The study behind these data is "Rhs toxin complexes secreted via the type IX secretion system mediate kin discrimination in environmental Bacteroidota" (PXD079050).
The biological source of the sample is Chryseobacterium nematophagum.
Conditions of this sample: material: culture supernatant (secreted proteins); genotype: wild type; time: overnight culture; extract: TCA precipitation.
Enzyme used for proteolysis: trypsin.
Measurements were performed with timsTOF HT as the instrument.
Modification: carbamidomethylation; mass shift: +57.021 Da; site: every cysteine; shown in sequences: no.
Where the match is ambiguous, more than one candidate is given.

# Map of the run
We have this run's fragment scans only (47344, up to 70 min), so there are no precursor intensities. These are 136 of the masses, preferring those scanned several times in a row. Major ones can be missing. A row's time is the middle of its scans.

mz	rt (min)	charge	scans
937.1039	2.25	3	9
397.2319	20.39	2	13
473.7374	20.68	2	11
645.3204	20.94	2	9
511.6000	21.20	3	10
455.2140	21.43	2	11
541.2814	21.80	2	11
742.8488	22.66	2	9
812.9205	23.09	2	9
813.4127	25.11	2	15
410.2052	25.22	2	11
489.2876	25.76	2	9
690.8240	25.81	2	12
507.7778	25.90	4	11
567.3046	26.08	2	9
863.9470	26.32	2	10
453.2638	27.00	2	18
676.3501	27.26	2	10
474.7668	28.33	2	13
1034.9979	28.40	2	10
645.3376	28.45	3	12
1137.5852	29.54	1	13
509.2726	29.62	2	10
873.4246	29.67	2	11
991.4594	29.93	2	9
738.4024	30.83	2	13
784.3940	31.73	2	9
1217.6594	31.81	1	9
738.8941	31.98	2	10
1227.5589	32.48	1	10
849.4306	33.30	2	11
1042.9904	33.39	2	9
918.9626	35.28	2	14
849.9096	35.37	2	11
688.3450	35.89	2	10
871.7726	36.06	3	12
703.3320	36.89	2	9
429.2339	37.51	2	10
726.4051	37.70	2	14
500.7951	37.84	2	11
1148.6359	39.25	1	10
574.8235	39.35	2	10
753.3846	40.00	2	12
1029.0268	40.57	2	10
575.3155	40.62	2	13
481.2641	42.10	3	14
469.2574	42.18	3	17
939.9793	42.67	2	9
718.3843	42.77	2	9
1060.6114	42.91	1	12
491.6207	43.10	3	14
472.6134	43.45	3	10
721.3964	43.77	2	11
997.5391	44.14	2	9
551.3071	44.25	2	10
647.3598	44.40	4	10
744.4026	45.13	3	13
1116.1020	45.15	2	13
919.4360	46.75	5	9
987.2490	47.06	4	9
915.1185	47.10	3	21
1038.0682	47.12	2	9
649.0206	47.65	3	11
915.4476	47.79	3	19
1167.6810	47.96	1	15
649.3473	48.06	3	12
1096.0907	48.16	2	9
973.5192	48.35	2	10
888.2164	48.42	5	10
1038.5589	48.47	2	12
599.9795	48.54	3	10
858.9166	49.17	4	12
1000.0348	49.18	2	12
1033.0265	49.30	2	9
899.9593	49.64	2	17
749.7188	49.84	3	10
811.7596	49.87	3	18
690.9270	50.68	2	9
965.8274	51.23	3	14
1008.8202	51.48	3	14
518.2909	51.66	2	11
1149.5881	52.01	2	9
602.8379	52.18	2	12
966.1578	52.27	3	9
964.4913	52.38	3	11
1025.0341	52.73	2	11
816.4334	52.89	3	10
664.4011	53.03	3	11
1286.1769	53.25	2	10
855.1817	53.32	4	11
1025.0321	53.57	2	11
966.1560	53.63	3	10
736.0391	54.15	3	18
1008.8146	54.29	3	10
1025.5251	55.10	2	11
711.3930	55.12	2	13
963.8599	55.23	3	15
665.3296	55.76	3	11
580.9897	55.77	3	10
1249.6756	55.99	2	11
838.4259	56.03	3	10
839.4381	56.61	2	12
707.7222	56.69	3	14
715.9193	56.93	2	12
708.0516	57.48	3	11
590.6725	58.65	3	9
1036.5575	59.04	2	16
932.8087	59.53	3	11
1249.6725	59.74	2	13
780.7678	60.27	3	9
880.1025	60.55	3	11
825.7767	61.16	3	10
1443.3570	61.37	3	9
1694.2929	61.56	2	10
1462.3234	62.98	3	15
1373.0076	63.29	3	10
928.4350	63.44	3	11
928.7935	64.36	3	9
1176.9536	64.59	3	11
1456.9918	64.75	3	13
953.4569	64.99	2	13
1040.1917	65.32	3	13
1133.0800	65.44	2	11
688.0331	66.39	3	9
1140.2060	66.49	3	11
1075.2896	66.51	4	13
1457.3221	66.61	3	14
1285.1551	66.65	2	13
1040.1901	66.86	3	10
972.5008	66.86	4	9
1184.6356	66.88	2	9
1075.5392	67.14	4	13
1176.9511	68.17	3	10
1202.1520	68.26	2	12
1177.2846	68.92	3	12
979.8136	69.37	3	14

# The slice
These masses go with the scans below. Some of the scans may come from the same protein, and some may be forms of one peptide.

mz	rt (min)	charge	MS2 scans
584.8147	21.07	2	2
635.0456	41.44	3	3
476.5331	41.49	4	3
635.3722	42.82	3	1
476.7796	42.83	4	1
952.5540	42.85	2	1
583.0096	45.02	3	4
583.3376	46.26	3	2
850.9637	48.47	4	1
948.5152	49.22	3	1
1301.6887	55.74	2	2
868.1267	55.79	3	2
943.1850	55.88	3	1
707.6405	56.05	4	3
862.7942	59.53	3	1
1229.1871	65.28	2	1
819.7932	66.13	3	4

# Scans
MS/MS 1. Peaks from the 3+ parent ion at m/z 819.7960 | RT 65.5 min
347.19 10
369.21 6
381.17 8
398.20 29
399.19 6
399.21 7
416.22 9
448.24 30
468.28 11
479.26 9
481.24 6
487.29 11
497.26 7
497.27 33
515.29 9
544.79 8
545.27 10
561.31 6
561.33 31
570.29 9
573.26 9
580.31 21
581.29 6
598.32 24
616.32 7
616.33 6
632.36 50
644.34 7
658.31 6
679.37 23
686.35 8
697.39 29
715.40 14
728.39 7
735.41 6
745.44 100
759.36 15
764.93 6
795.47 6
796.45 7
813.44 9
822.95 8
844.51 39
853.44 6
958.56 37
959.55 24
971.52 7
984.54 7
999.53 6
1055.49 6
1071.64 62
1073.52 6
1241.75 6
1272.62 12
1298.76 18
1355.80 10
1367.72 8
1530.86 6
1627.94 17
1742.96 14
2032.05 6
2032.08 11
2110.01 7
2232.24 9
Putative peptide: SIQSVTVVNSSGGGILNVLALTAEK (very high, 99%)
Fragment assignments: 347.19 is y3; 398.20 is b4-H2O; 399.19 is b4-NH3; 416.22 is b4; 448.24 is y4; 487.29 is a5; 497.27 is b5-H2O; 515.29 is b5; 561.33 is y5; 598.32 is b6-H2O; 616.33 is b6; 632.36 is y6; 697.39 is b7-H2O; 715.40 is b7; 745.44 is y7; 796.45 is b8-H2O; 813.44 is y17-H2O++; 844.51 is y8; 958.56 is y9; 1071.64 is y10; 1241.75 is y12; 1298.76 is y13; 1355.80 is y14; 1742.96 is y18

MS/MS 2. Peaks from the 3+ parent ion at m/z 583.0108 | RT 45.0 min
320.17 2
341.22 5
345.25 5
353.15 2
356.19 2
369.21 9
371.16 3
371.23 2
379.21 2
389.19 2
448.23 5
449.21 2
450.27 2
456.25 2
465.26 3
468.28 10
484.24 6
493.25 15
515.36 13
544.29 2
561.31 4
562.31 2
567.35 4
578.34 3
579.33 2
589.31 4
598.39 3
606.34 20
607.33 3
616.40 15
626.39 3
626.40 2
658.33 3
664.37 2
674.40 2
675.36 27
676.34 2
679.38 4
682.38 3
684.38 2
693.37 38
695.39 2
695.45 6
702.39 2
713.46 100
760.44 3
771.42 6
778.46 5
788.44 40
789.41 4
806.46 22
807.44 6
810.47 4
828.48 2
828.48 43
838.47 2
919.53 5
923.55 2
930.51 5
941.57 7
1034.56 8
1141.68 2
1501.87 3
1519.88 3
Putative peptide: NIQHISIIDPTGIVVK (high, 90%) or NIQHLSIIDPTGIVVK (very low, 5%)
Fragment assignments for the first candidate: 345.25 is y3; 356.19 is b3; 369.21 is PTGI internal; 371.16 is DPTG internal; 371.23 is TGIV internal; 379.21 is IQH internal; 465.26 is a4; 468.28 is PTGIV internal; 493.25 is b4; 515.36 is y5; 567.35 is PTGIVV internal; 578.34 is a5; 589.31 is b5-NH3; 598.39 is y6-H2O; 606.34 is b5; 616.40 is y6; 675.36 is b6-H2O; 676.34 is b6-NH3; 693.37 is b6; 695.45 is y7-H2O; 713.46 is y7; 760.44 is y14++; 778.46 is a7; 788.44 is b7-H2O; 806.46 is b7; 810.47 is y8-H2O; 828.48 is y8; 919.53 is b8; 923.55 is y9-H2O; 941.57 is y9; 1034.56 is b9; 1141.68 is y11; 1501.87 is y14-H2O; 1519.88 is y14

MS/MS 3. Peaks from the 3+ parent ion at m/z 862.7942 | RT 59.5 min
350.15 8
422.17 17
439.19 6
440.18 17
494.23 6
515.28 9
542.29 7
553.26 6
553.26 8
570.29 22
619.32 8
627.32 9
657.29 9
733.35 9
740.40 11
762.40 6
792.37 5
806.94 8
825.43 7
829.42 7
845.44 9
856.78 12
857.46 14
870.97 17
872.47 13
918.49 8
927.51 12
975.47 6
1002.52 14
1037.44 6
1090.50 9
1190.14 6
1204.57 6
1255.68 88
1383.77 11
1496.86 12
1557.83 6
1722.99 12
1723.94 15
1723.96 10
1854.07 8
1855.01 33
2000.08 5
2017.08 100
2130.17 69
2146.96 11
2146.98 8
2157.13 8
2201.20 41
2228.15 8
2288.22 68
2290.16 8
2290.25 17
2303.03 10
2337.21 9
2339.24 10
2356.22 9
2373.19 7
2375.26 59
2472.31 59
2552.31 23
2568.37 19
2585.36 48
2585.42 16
Putative peptide: NPSSALYLEDLKPGVYVITFTMK (very high, 99%)
Fragment assignments: 439.19 is b5-H2O; 440.18 is b5-NH3; 542.29 is y9-H2O++; 553.26 is b6-NH3; 570.29 is b6; 627.32 is y5; 733.35 is b7; 740.40 is y6; 829.42 is b8-NH3; 856.78 is prec-H2O+++; 870.97 is y15++; 927.51 is y16++; 975.47 is b9; 1002.52 is y8; 1090.50 is b10; 1255.68 is y11; 1383.77 is y12; 1496.86 is y13; 2017.08 is y17; 2130.17 is y18; 2201.20 is y19; 2288.22 is y20; 2375.26 is y21; 2472.31 is y22

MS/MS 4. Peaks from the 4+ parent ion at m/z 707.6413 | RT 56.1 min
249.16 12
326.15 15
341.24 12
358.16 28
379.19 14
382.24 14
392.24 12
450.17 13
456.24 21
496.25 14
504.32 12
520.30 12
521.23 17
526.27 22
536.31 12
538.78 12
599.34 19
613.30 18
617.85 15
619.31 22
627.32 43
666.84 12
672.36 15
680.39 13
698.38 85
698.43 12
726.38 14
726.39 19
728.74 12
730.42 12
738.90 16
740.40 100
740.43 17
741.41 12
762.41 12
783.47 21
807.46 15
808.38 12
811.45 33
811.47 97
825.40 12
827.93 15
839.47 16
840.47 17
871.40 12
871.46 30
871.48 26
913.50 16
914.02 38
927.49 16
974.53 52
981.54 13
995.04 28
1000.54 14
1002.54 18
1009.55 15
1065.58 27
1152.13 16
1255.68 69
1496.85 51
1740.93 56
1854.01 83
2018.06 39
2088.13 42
Against scan 3, this peptide measures about 241.18 Da heavier. Recurring here: scan 3's y5, y6, y8, y11, y13 and y16++. Shifted by that mass: scan 3's b6 to 811.47 (b8 here), b7 to 974.53 (b9 here).
Putative peptide: IKNPSSALYLEDLKPGVYVITFTMK (very high, 99%)
Fragment assignments: 358.16 is LED internal; 379.19 is y3; 382.24 is KPGV internal; 526.27 is y4; 619.31 is PSSALY internal; 627.32 is y5; 698.38 is b7; 740.40 is y6; 740.43 is y13-NH3++; 783.47 is a8; 811.47 is b8; 839.47 is y7; 913.50 is b17++; 927.49 is y16++; 974.53 is b9; 995.04 is b18++; 1000.54 is y17-NH3++; 1002.54 is y8; 1065.58 is y18++; 1255.68 is y11; 1496.85 is y13; 1740.93 is y15; 1854.01 is y16; 2088.13 is b19

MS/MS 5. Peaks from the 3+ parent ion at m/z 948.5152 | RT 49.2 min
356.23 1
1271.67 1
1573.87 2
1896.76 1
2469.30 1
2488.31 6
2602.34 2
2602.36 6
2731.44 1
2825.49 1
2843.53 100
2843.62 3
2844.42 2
Putative peptide: IKNPSSALYLEDLKPGVYVITFTM[Oxidation]K (low, 60%)
Fragment assignments: 356.23 is b3; 1271.67 is y11; 2488.31 is y22; 2602.34 is y23; 2843.53 is prec

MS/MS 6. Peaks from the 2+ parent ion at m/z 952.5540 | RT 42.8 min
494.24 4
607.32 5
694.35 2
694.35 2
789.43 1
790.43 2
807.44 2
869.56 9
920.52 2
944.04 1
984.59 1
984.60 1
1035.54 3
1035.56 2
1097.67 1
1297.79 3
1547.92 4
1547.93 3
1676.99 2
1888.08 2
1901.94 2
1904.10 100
Putative peptide: NIQ[Deamidated]HISIIDPTGIVVKR (moderate, 75%) or N[Deamidated]IQHISIIDPTGIVVKR (very low, 20%)
Fragment assignments for the first candidate: 494.24 is b4; 607.32 is b5; 694.35 is b6; 789.43 is b7-H2O; 807.44 is b7; 869.56 is y8; 920.52 is b8; 944.04 is prec-NH3++; 984.59 is y9; 1035.54 is b9; 1097.67 is y10; 1297.79 is y12; 1547.92 is y14; 1676.99 is y15; 1904.10 is prec

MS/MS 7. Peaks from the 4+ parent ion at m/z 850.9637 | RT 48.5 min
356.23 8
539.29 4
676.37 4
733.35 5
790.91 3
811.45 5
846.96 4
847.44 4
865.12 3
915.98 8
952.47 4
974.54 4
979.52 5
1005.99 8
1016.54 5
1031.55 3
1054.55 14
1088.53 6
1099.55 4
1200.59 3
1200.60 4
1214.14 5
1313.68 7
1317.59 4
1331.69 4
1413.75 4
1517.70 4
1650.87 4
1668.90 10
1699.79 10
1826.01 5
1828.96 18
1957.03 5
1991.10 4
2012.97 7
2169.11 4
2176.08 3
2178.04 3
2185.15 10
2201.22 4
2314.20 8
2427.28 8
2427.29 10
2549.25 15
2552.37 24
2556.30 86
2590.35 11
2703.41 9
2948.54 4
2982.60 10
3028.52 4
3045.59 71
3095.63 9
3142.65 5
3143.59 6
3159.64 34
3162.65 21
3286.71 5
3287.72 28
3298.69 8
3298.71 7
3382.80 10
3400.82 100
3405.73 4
Relative to scan 4, the neutral mass is about 573.29 Da heavier. Recurring here: scan 4's b9. Moved by the same mass: scan 4's y3 to 952.47 (y8 here), y4 to 1099.55 (y9 here), y5 to 1200.59 (y10 here), y6 to 1313.68 (y11 here), y11 to 1828.96 (y16 here).
Putative peptide: IKNPSSALYLEDLKPGVYVITFTM[Oxidation]KDNSIK (very high, 99%)
Fragment assignments: 356.23 is b3; 952.47 is y8; 974.54 is b9; 1099.55 is y9; 1200.59 is y10; 1214.14 is y21++; 1313.68 is y11; 1331.69 is b12; 1826.01 is b17; 1828.96 is y16; 1957.03 is y17; 2185.15 is y19; 2201.22 is b20; 2314.20 is y20; 2427.29 is y21; 2590.35 is y22; 2703.41 is y23; 2948.54 is y26; 3028.52 is y27-NH3; 3045.59 is y27; 3095.63 is y28-CH4SO; 3142.65 is y28-NH3; 3159.64 is y28; 3287.72 is y29; 3400.82 is prec

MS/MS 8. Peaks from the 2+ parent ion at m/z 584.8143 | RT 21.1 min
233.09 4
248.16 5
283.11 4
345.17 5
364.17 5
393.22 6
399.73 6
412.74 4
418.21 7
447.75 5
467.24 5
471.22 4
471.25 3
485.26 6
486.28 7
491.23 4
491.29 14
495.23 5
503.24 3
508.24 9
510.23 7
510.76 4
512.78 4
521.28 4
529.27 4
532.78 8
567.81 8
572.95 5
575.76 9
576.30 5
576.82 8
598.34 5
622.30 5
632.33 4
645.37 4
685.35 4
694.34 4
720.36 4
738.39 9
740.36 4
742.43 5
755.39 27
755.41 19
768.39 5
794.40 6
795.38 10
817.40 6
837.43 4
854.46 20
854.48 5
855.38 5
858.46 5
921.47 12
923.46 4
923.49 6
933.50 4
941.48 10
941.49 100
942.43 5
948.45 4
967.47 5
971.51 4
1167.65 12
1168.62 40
Putative peptide: NISVTYKDTK (very high, 99%)
Fragment assignments: 248.16 is y2; 345.17 is y3-H2O; 471.25 is y8++; 491.29 is y4; 503.24 is b9-NH3++; 508.24 is TYKD internal; 576.30 is prec-NH3++; 755.39 is y6; 837.43 is y7-NH3; 854.46 is y7; 921.47 is b8; 923.49 is y8-H2O; 941.49 is y8; 1168.62 is prec

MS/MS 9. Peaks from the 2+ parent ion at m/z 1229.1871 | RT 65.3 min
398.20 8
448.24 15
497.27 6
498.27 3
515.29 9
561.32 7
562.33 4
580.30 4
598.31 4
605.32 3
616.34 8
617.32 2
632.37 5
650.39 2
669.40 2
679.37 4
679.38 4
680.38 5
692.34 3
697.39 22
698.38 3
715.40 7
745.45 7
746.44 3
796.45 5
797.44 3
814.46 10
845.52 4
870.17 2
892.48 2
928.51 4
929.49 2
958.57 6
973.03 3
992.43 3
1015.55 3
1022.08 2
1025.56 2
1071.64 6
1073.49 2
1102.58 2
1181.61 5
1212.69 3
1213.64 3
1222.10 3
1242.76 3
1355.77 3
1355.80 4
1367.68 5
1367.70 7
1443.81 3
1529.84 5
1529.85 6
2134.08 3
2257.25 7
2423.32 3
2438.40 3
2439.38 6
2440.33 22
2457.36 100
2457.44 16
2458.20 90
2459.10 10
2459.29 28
Same neutral mass as scan 1, in a different charge state and at about the same time. Shared peaks include scan 1's b7, y4, y5, y6, y7, y9, y10 and y14.
Putative peptide: SIQSVTVVNSSGGGILNVLALTAEK (very high, 99%)
Fragment assignments: 398.20 is b4-H2O; 448.24 is y4; 497.27 is b5-H2O; 515.29 is b5; 561.32 is y5; 598.31 is b6-H2O; 616.34 is b6; 632.37 is y6; 669.40 is y14-H2O++; 697.39 is b7-H2O; 698.38 is b7-NH3; 715.40 is b7; 745.45 is y7; 796.45 is b8-H2O; 797.44 is b8-NH3; 814.46 is b8; 928.51 is b9; 958.57 is y9; 1015.55 is b10; 1071.64 is y10; 1102.58 is b11; 1355.80 is y14; 1529.85 is y16; 2257.25 is y23; 2457.36 is prec

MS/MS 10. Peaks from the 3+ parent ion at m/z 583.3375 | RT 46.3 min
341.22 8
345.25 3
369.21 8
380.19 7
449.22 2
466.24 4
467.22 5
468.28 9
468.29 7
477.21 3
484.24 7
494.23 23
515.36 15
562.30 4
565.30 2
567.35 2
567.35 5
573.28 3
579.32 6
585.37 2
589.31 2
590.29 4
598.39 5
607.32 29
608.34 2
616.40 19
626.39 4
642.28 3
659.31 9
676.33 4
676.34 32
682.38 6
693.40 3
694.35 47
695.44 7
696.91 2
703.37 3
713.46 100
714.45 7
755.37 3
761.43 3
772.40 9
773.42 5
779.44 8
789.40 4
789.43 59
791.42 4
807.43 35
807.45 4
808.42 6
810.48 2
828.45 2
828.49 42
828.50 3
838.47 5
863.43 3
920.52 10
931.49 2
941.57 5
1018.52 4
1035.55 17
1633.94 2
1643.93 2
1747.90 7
Relative to scan 2, the neutral mass is about 0.98 Da heavier. Shared peaks include scan 2's y3, y5, y6, y7, y8 and y9. Shifted by that mass: that scan's b4 to 494.23, b5 to 607.32, b6 to 694.35, b7 to 807.43, b8 to 920.52.
Putative peptide: N[Deamidated]IQHISIIDPTGIVVK (low, 50%) or NIQ[Deamidated]HISIIDPTGIVVK (very low, 35%)
Fragment assignments for the first candidate: 345.25 is y3; 369.21 is PTGI internal; 466.24 is a4; 477.21 is b4-NH3; 494.23 is b4; 515.36 is y5; 567.35 is PTGIVV internal; 589.31 is b5-H2O; 590.29 is b5-NH3; 598.39 is y6-H2O; 607.32 is b5; 616.40 is y6; 676.34 is b6-H2O; 694.35 is b6; 695.44 is y7-H2O; 713.46 is y7; 779.44 is a7; 789.43 is b7-H2O; 807.43 is b7; 810.48 is y8-H2O; 828.49 is y8; 920.52 is b8; 941.57 is y9; 1018.52 is b9-NH3; 1035.55 is b9

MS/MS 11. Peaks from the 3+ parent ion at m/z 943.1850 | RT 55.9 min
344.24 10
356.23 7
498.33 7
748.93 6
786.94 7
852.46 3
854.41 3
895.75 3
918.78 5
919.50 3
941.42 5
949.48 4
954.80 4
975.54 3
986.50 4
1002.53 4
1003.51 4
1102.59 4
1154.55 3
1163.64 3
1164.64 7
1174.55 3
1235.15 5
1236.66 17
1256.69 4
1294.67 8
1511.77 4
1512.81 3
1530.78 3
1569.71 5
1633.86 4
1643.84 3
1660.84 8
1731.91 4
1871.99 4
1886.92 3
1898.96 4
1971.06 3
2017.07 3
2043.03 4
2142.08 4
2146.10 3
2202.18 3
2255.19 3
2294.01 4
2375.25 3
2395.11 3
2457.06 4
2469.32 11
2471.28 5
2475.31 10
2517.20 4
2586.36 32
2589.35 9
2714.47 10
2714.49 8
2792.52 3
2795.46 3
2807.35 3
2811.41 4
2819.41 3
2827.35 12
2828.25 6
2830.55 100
Relative to scan 3, the neutral mass is about 241.17 Da heavier. Recurring here: scan 3's y8, y17 and y21.
Putative peptide: IKNPSSALYLEDLKPGVYVITFTMK (high, 90%)
Fragment assignments: 356.23 is b3; 748.93 is y13++; 786.94 is b14++; 1002.53 is y8; 1236.66 is y22++; 1971.06 is b18-H2O; 2017.07 is y17; 2375.25 is y21; 2586.36 is y23; 2714.47 is y24

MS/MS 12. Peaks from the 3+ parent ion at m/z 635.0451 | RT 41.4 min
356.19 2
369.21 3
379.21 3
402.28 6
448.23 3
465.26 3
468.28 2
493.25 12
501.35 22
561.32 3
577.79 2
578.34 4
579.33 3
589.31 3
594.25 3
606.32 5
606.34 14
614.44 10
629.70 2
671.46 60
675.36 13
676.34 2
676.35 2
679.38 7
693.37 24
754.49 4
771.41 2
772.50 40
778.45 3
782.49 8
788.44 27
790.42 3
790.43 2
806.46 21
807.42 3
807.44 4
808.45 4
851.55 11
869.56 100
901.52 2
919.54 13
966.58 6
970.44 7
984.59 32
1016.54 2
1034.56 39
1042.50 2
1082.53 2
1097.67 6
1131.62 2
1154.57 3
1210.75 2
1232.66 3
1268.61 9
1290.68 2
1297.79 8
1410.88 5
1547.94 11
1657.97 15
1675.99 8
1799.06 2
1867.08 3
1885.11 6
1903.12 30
Against scan 2, the neutral mass is about 156.10 Da heavier. Shared peaks include that scan's b3, b4, b5, b6, b7, b8 and b9. Moved by the same mass: scan 2's y3 to 501.35 (y4 here), y5 to 671.46 (y6 here), y6 to 772.50 (y7 here), y7 to 869.56 (y8 here), y8 to 984.59 (y9 here).
Putative peptide: NIQHISIIDPTGIVVKR (high, 90%) or NIQHLSIIDPTGIVVKR (very low, 5%)
Fragment assignments for the first candidate: 356.19 is b3; 369.21 is PTGI internal; 379.21 is IQH internal; 402.28 is y3; 465.26 is a4; 468.28 is PTGIV internal; 493.25 is b4; 501.35 is y4; 578.34 is a5; 589.31 is b5-NH3; 606.34 is b5; 614.44 is y5; 671.46 is y6; 675.36 is b6-H2O; 676.34 is b6-NH3; 693.37 is b6; 754.49 is y7-H2O; 772.50 is y7; 778.45 is a7; 788.44 is b7-H2O; 806.46 is b7; 851.55 is y8-H2O; 869.56 is y8; 901.52 is b8-H2O; 919.54 is b8; 966.58 is y9-H2O; 984.59 is y9; 1034.56 is b9; 1097.67 is y10; 1131.62 is b10; 1210.75 is y11; 1232.66 is b11; 1297.79 is y12; 1410.88 is y13; 1547.94 is y14; 1657.97 is y15-H2O; 1675.99 is y15; 1903.12 is prec

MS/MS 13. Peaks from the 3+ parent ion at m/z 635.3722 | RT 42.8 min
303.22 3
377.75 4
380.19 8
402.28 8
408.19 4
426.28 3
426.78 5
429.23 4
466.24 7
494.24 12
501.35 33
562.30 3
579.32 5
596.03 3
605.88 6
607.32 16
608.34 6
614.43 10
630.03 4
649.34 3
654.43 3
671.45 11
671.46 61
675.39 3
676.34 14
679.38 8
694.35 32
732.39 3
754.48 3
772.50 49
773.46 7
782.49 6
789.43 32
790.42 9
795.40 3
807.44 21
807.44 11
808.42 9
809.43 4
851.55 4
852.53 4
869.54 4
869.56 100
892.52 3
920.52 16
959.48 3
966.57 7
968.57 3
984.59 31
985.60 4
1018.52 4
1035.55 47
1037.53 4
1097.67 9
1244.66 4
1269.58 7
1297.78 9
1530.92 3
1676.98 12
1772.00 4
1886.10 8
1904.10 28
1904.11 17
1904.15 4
Against scan 12, the neutral mass is about 0.98 Da heavier. Recurring here: that scan's y4, y5, y6, y7, y8, y9, y10 and y12. Shifted by that mass: that scan's b4 to 494.24, b5 to 607.32, b6 to 694.35, b7 to 807.44, b8 to 920.52.
Putative peptide: N[Deamidated]IQHISIIDPTGIVVKR (low, 55%) or NIQ[Deamidated]HISIIDPTGIVVKR (low, 40%)
Fragment assignments for the first candidate: 377.75 is y7-H2O++; 402.28 is y3; 426.28 is y8-H2O++; 466.24 is a4; 494.24 is b4; 501.35 is y4; 579.32 is a5; 605.88 is y11++; 607.32 is b5; 614.43 is y5; 654.43 is y6-NH3; 671.46 is y6; 676.34 is b6-H2O; 694.35 is b6; 772.50 is y7; 789.43 is b7-H2O; 790.42 is b7-NH3; 807.44 is b7; 851.55 is y8-H2O; 852.53 is y8-NH3; 869.56 is y8; 920.52 is b8; 966.57 is y9-H2O; 984.59 is y9; 1018.52 is b9-NH3; 1035.55 is b9; 1097.67 is y10; 1297.78 is y12; 1530.92 is y14-NH3; 1904.10 is prec

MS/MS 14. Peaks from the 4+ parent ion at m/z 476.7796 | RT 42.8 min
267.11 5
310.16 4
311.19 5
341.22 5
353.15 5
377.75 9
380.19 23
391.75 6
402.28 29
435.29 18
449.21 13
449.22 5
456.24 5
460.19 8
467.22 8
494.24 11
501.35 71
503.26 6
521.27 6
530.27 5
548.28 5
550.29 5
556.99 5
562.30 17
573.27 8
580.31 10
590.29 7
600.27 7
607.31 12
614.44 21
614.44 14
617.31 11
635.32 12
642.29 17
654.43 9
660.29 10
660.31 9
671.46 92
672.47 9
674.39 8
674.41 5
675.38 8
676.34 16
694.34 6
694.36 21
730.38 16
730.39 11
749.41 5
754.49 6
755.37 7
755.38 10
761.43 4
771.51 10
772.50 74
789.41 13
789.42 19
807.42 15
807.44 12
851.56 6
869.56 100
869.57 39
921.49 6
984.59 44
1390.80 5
Putative peptide: NIQ[Deamidated]HISIIDPTGIVVKR (low, 50%) or N[Deamidated]IQHISIIDPTGIVVKR (low, 45%)
Fragment assignments for the first candidate: 267.11 is Q[Deamidated]H internal; 377.75 is y7-H2O++; 380.19 is IQ[Deamidated]H internal; 402.28 is y3; 467.22 is Q[Deamidated]HIS internal; 494.24 is b4; 501.35 is y4; 590.29 is b5-NH3; 614.44 is y5; 654.43 is y6-NH3; 671.46 is y6; 676.34 is b6-H2O; 694.36 is b6; 754.49 is y7-H2O; 772.50 is y7; 789.42 is b7-H2O; 807.44 is b7; 869.56 is y8; 984.59 is y9

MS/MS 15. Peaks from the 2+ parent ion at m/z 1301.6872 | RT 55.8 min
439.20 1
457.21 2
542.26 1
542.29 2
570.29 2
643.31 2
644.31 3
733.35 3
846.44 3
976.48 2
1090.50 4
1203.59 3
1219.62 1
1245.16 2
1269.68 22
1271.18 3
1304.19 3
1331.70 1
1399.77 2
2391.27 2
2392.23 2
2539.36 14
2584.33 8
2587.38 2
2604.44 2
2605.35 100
Against scan 3, this peptide measures about 16.00 Da heavier. Recurring here: that scan's b6, b7 and b10. Shifted by that mass: scan 3's y5 to 643.31, y12 to 1399.77, y21 to 2391.27.
Putative peptide: NPSSALYLEDLKPGVYVITFTM[Oxidation]K (high, 90%)
Fragment assignments: 439.20 is b5-H2O; 457.21 is b5; 542.26 is y4; 542.29 is a6; 570.29 is b6; 643.31 is y5; 733.35 is b7; 846.44 is b8; 1090.50 is b10; 1203.59 is b11; 1219.62 is b22-H2O++; 1269.68 is prec-CH4SO++; 1331.70 is b12; 1399.77 is y12; 2391.27 is y21

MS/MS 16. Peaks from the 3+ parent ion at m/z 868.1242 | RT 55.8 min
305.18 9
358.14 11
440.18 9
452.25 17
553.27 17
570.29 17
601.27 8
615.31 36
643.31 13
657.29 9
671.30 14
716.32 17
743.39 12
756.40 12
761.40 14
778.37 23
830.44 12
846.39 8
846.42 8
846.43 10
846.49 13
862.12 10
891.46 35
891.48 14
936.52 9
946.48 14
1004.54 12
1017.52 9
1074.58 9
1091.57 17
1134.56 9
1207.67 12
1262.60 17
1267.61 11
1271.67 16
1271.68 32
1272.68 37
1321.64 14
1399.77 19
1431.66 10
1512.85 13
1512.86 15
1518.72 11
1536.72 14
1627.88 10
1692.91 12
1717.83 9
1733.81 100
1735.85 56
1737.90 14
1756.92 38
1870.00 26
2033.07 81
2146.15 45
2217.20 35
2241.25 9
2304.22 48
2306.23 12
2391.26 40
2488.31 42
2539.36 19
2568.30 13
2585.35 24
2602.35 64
The same neutral mass as scan 15, at another charge and at about the same time. The peaks in common include that scan's b6, b8, y5, y12 and y21.
Putative peptide: NPSSALYLEDLKPGVYVITFTM[Oxidation]K (very high, 99%)
Fragment assignments: 440.18 is b5-NH3; 553.27 is b6-NH3; 570.29 is b6; 643.31 is y5; 756.40 is y6; 846.43 is b8; 862.12 is prec-H2O+++; 1207.67 is y11-CH4SO; 1271.67 is y11; 1399.77 is y12; 1512.85 is y13; 1627.88 is y14; 1692.91 is y15-CH4SO; 1756.92 is y15; 1870.00 is y16; 2033.07 is y17; 2146.15 is y18; 2217.20 is y19; 2304.22 is y20; 2391.26 is y21; 2488.31 is y22; 2602.35 is prec

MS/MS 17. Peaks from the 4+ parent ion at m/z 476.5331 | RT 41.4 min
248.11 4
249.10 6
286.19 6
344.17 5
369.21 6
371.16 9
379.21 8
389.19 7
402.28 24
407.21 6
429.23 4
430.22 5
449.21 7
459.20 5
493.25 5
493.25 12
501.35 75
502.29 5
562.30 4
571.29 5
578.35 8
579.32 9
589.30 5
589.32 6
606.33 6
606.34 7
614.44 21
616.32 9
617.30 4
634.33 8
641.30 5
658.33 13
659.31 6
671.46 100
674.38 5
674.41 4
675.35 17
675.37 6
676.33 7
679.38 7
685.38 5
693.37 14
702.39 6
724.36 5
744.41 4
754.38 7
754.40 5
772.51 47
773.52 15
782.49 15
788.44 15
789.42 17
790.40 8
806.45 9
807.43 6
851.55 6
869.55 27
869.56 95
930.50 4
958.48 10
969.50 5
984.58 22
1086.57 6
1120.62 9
The same neutral mass as scan 12, at another charge and at about the same time. The peaks in common include that scan's b7, y3, y4, y5, y6, y7, y8 and y9.
Putative peptide: NIQHISIIDPTGIVVKR (high, 90%) or NIQHLSIIDPTGIVVKR (very low, 5%)
Fragment assignments for the first candidate: 286.19 is y2-NH3; 369.21 is PTGI internal; 371.16 is DPTG internal; 379.21 is IQH internal; 402.28 is y3; 429.23 is SIID internal; 493.25 is b4; 501.35 is y4; 589.30 is b5-NH3; 606.34 is b5; 614.44 is y5; 671.46 is y6; 675.35 is b6-H2O; 693.37 is b6; 772.51 is y7; 788.44 is b7-H2O; 789.42 is b7-NH3; 806.45 is b7; 851.55 is y8-H2O; 869.56 is y8; 984.58 is y9

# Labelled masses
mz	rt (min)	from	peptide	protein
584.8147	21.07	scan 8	NISVTYKDTK	typA
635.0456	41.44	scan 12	NIQHISIIDPTGIVVKR	T9SS C-terminal target domain-containing protein (A0A3M7LEM2)
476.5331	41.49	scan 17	NIQHISIIDPTGIVVKR	T9SS C-terminal target domain-containing protein (A0A3M7LEM2)
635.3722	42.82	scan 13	N[Deamidated]IQHISIIDPTGIVVKR (site uncertain)	T9SS C-terminal target domain-containing protein (A0A3M7LEM2)
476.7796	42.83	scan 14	NIQ[Deamidated]HISIIDPTGIVVKR (site uncertain)	T9SS C-terminal target domain-containing protein (A0A3M7LEM2)
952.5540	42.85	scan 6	NIQ[Deamidated]HISIIDPTGIVVKR (site uncertain)	T9SS C-terminal target domain-containing protein (A0A3M7LEM2)
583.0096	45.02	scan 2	NIQHISIIDPTGIVVK	T9SS C-terminal target domain-containing protein (A0A3M7LEM2)
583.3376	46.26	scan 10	N[Deamidated]IQHISIIDPTGIVVK (site uncertain)	T9SS C-terminal target domain-containing protein (A0A3M7LEM2)
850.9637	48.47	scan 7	IKNPSSALYLEDLKPGVYVITFTM[Oxidation]KDNSIK	T9SS C-terminal target domain-containing protein (A0A3M7LEM2)
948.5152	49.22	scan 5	IKNPSSALYLEDLKPGVYVITFTM[Oxidation]K (uncertain)	T9SS C-terminal target domain-containing protein (A0A3M7LEM2), if the peptide is right
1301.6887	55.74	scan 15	NPSSALYLEDLKPGVYVITFTM[Oxidation]K	T9SS C-terminal target domain-containing protein (A0A3M7LEM2)
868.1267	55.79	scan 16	NPSSALYLEDLKPGVYVITFTM[Oxidation]K	T9SS C-terminal target domain-containing protein (A0A3M7LEM2)
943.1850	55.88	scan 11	IKNPSSALYLEDLKPGVYVITFTMK	T9SS C-terminal target domain-containing protein (A0A3M7LEM2)
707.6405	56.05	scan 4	IKNPSSALYLEDLKPGVYVITFTMK	T9SS C-terminal target domain-containing protein (A0A3M7LEM2)
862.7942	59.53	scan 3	NPSSALYLEDLKPGVYVITFTMK	T9SS C-terminal target domain-containing protein (A0A3M7LEM2)
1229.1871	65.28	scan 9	SIQSVTVVNSSGGGILNVLALTAEK	T9SS C-terminal target domain-containing protein (A0A3M7LEM2)
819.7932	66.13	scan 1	SIQSVTVVNSSGGGILNVLALTAEK	T9SS C-terminal target domain-containing protein (A0A3M7LEM2)

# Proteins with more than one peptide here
- Scans 1, 2, 3, 4, 6, 7, 9, 10, 11, 12, 13, 14, 15, 16 and 17: 6 peptides of T9SS C-terminal target domain-containing protein (D1632_04235, A0A3M7LEM2). These scans cover residues 212-236 and 269-315 of its 322 residues. Scan 5 may belong here too.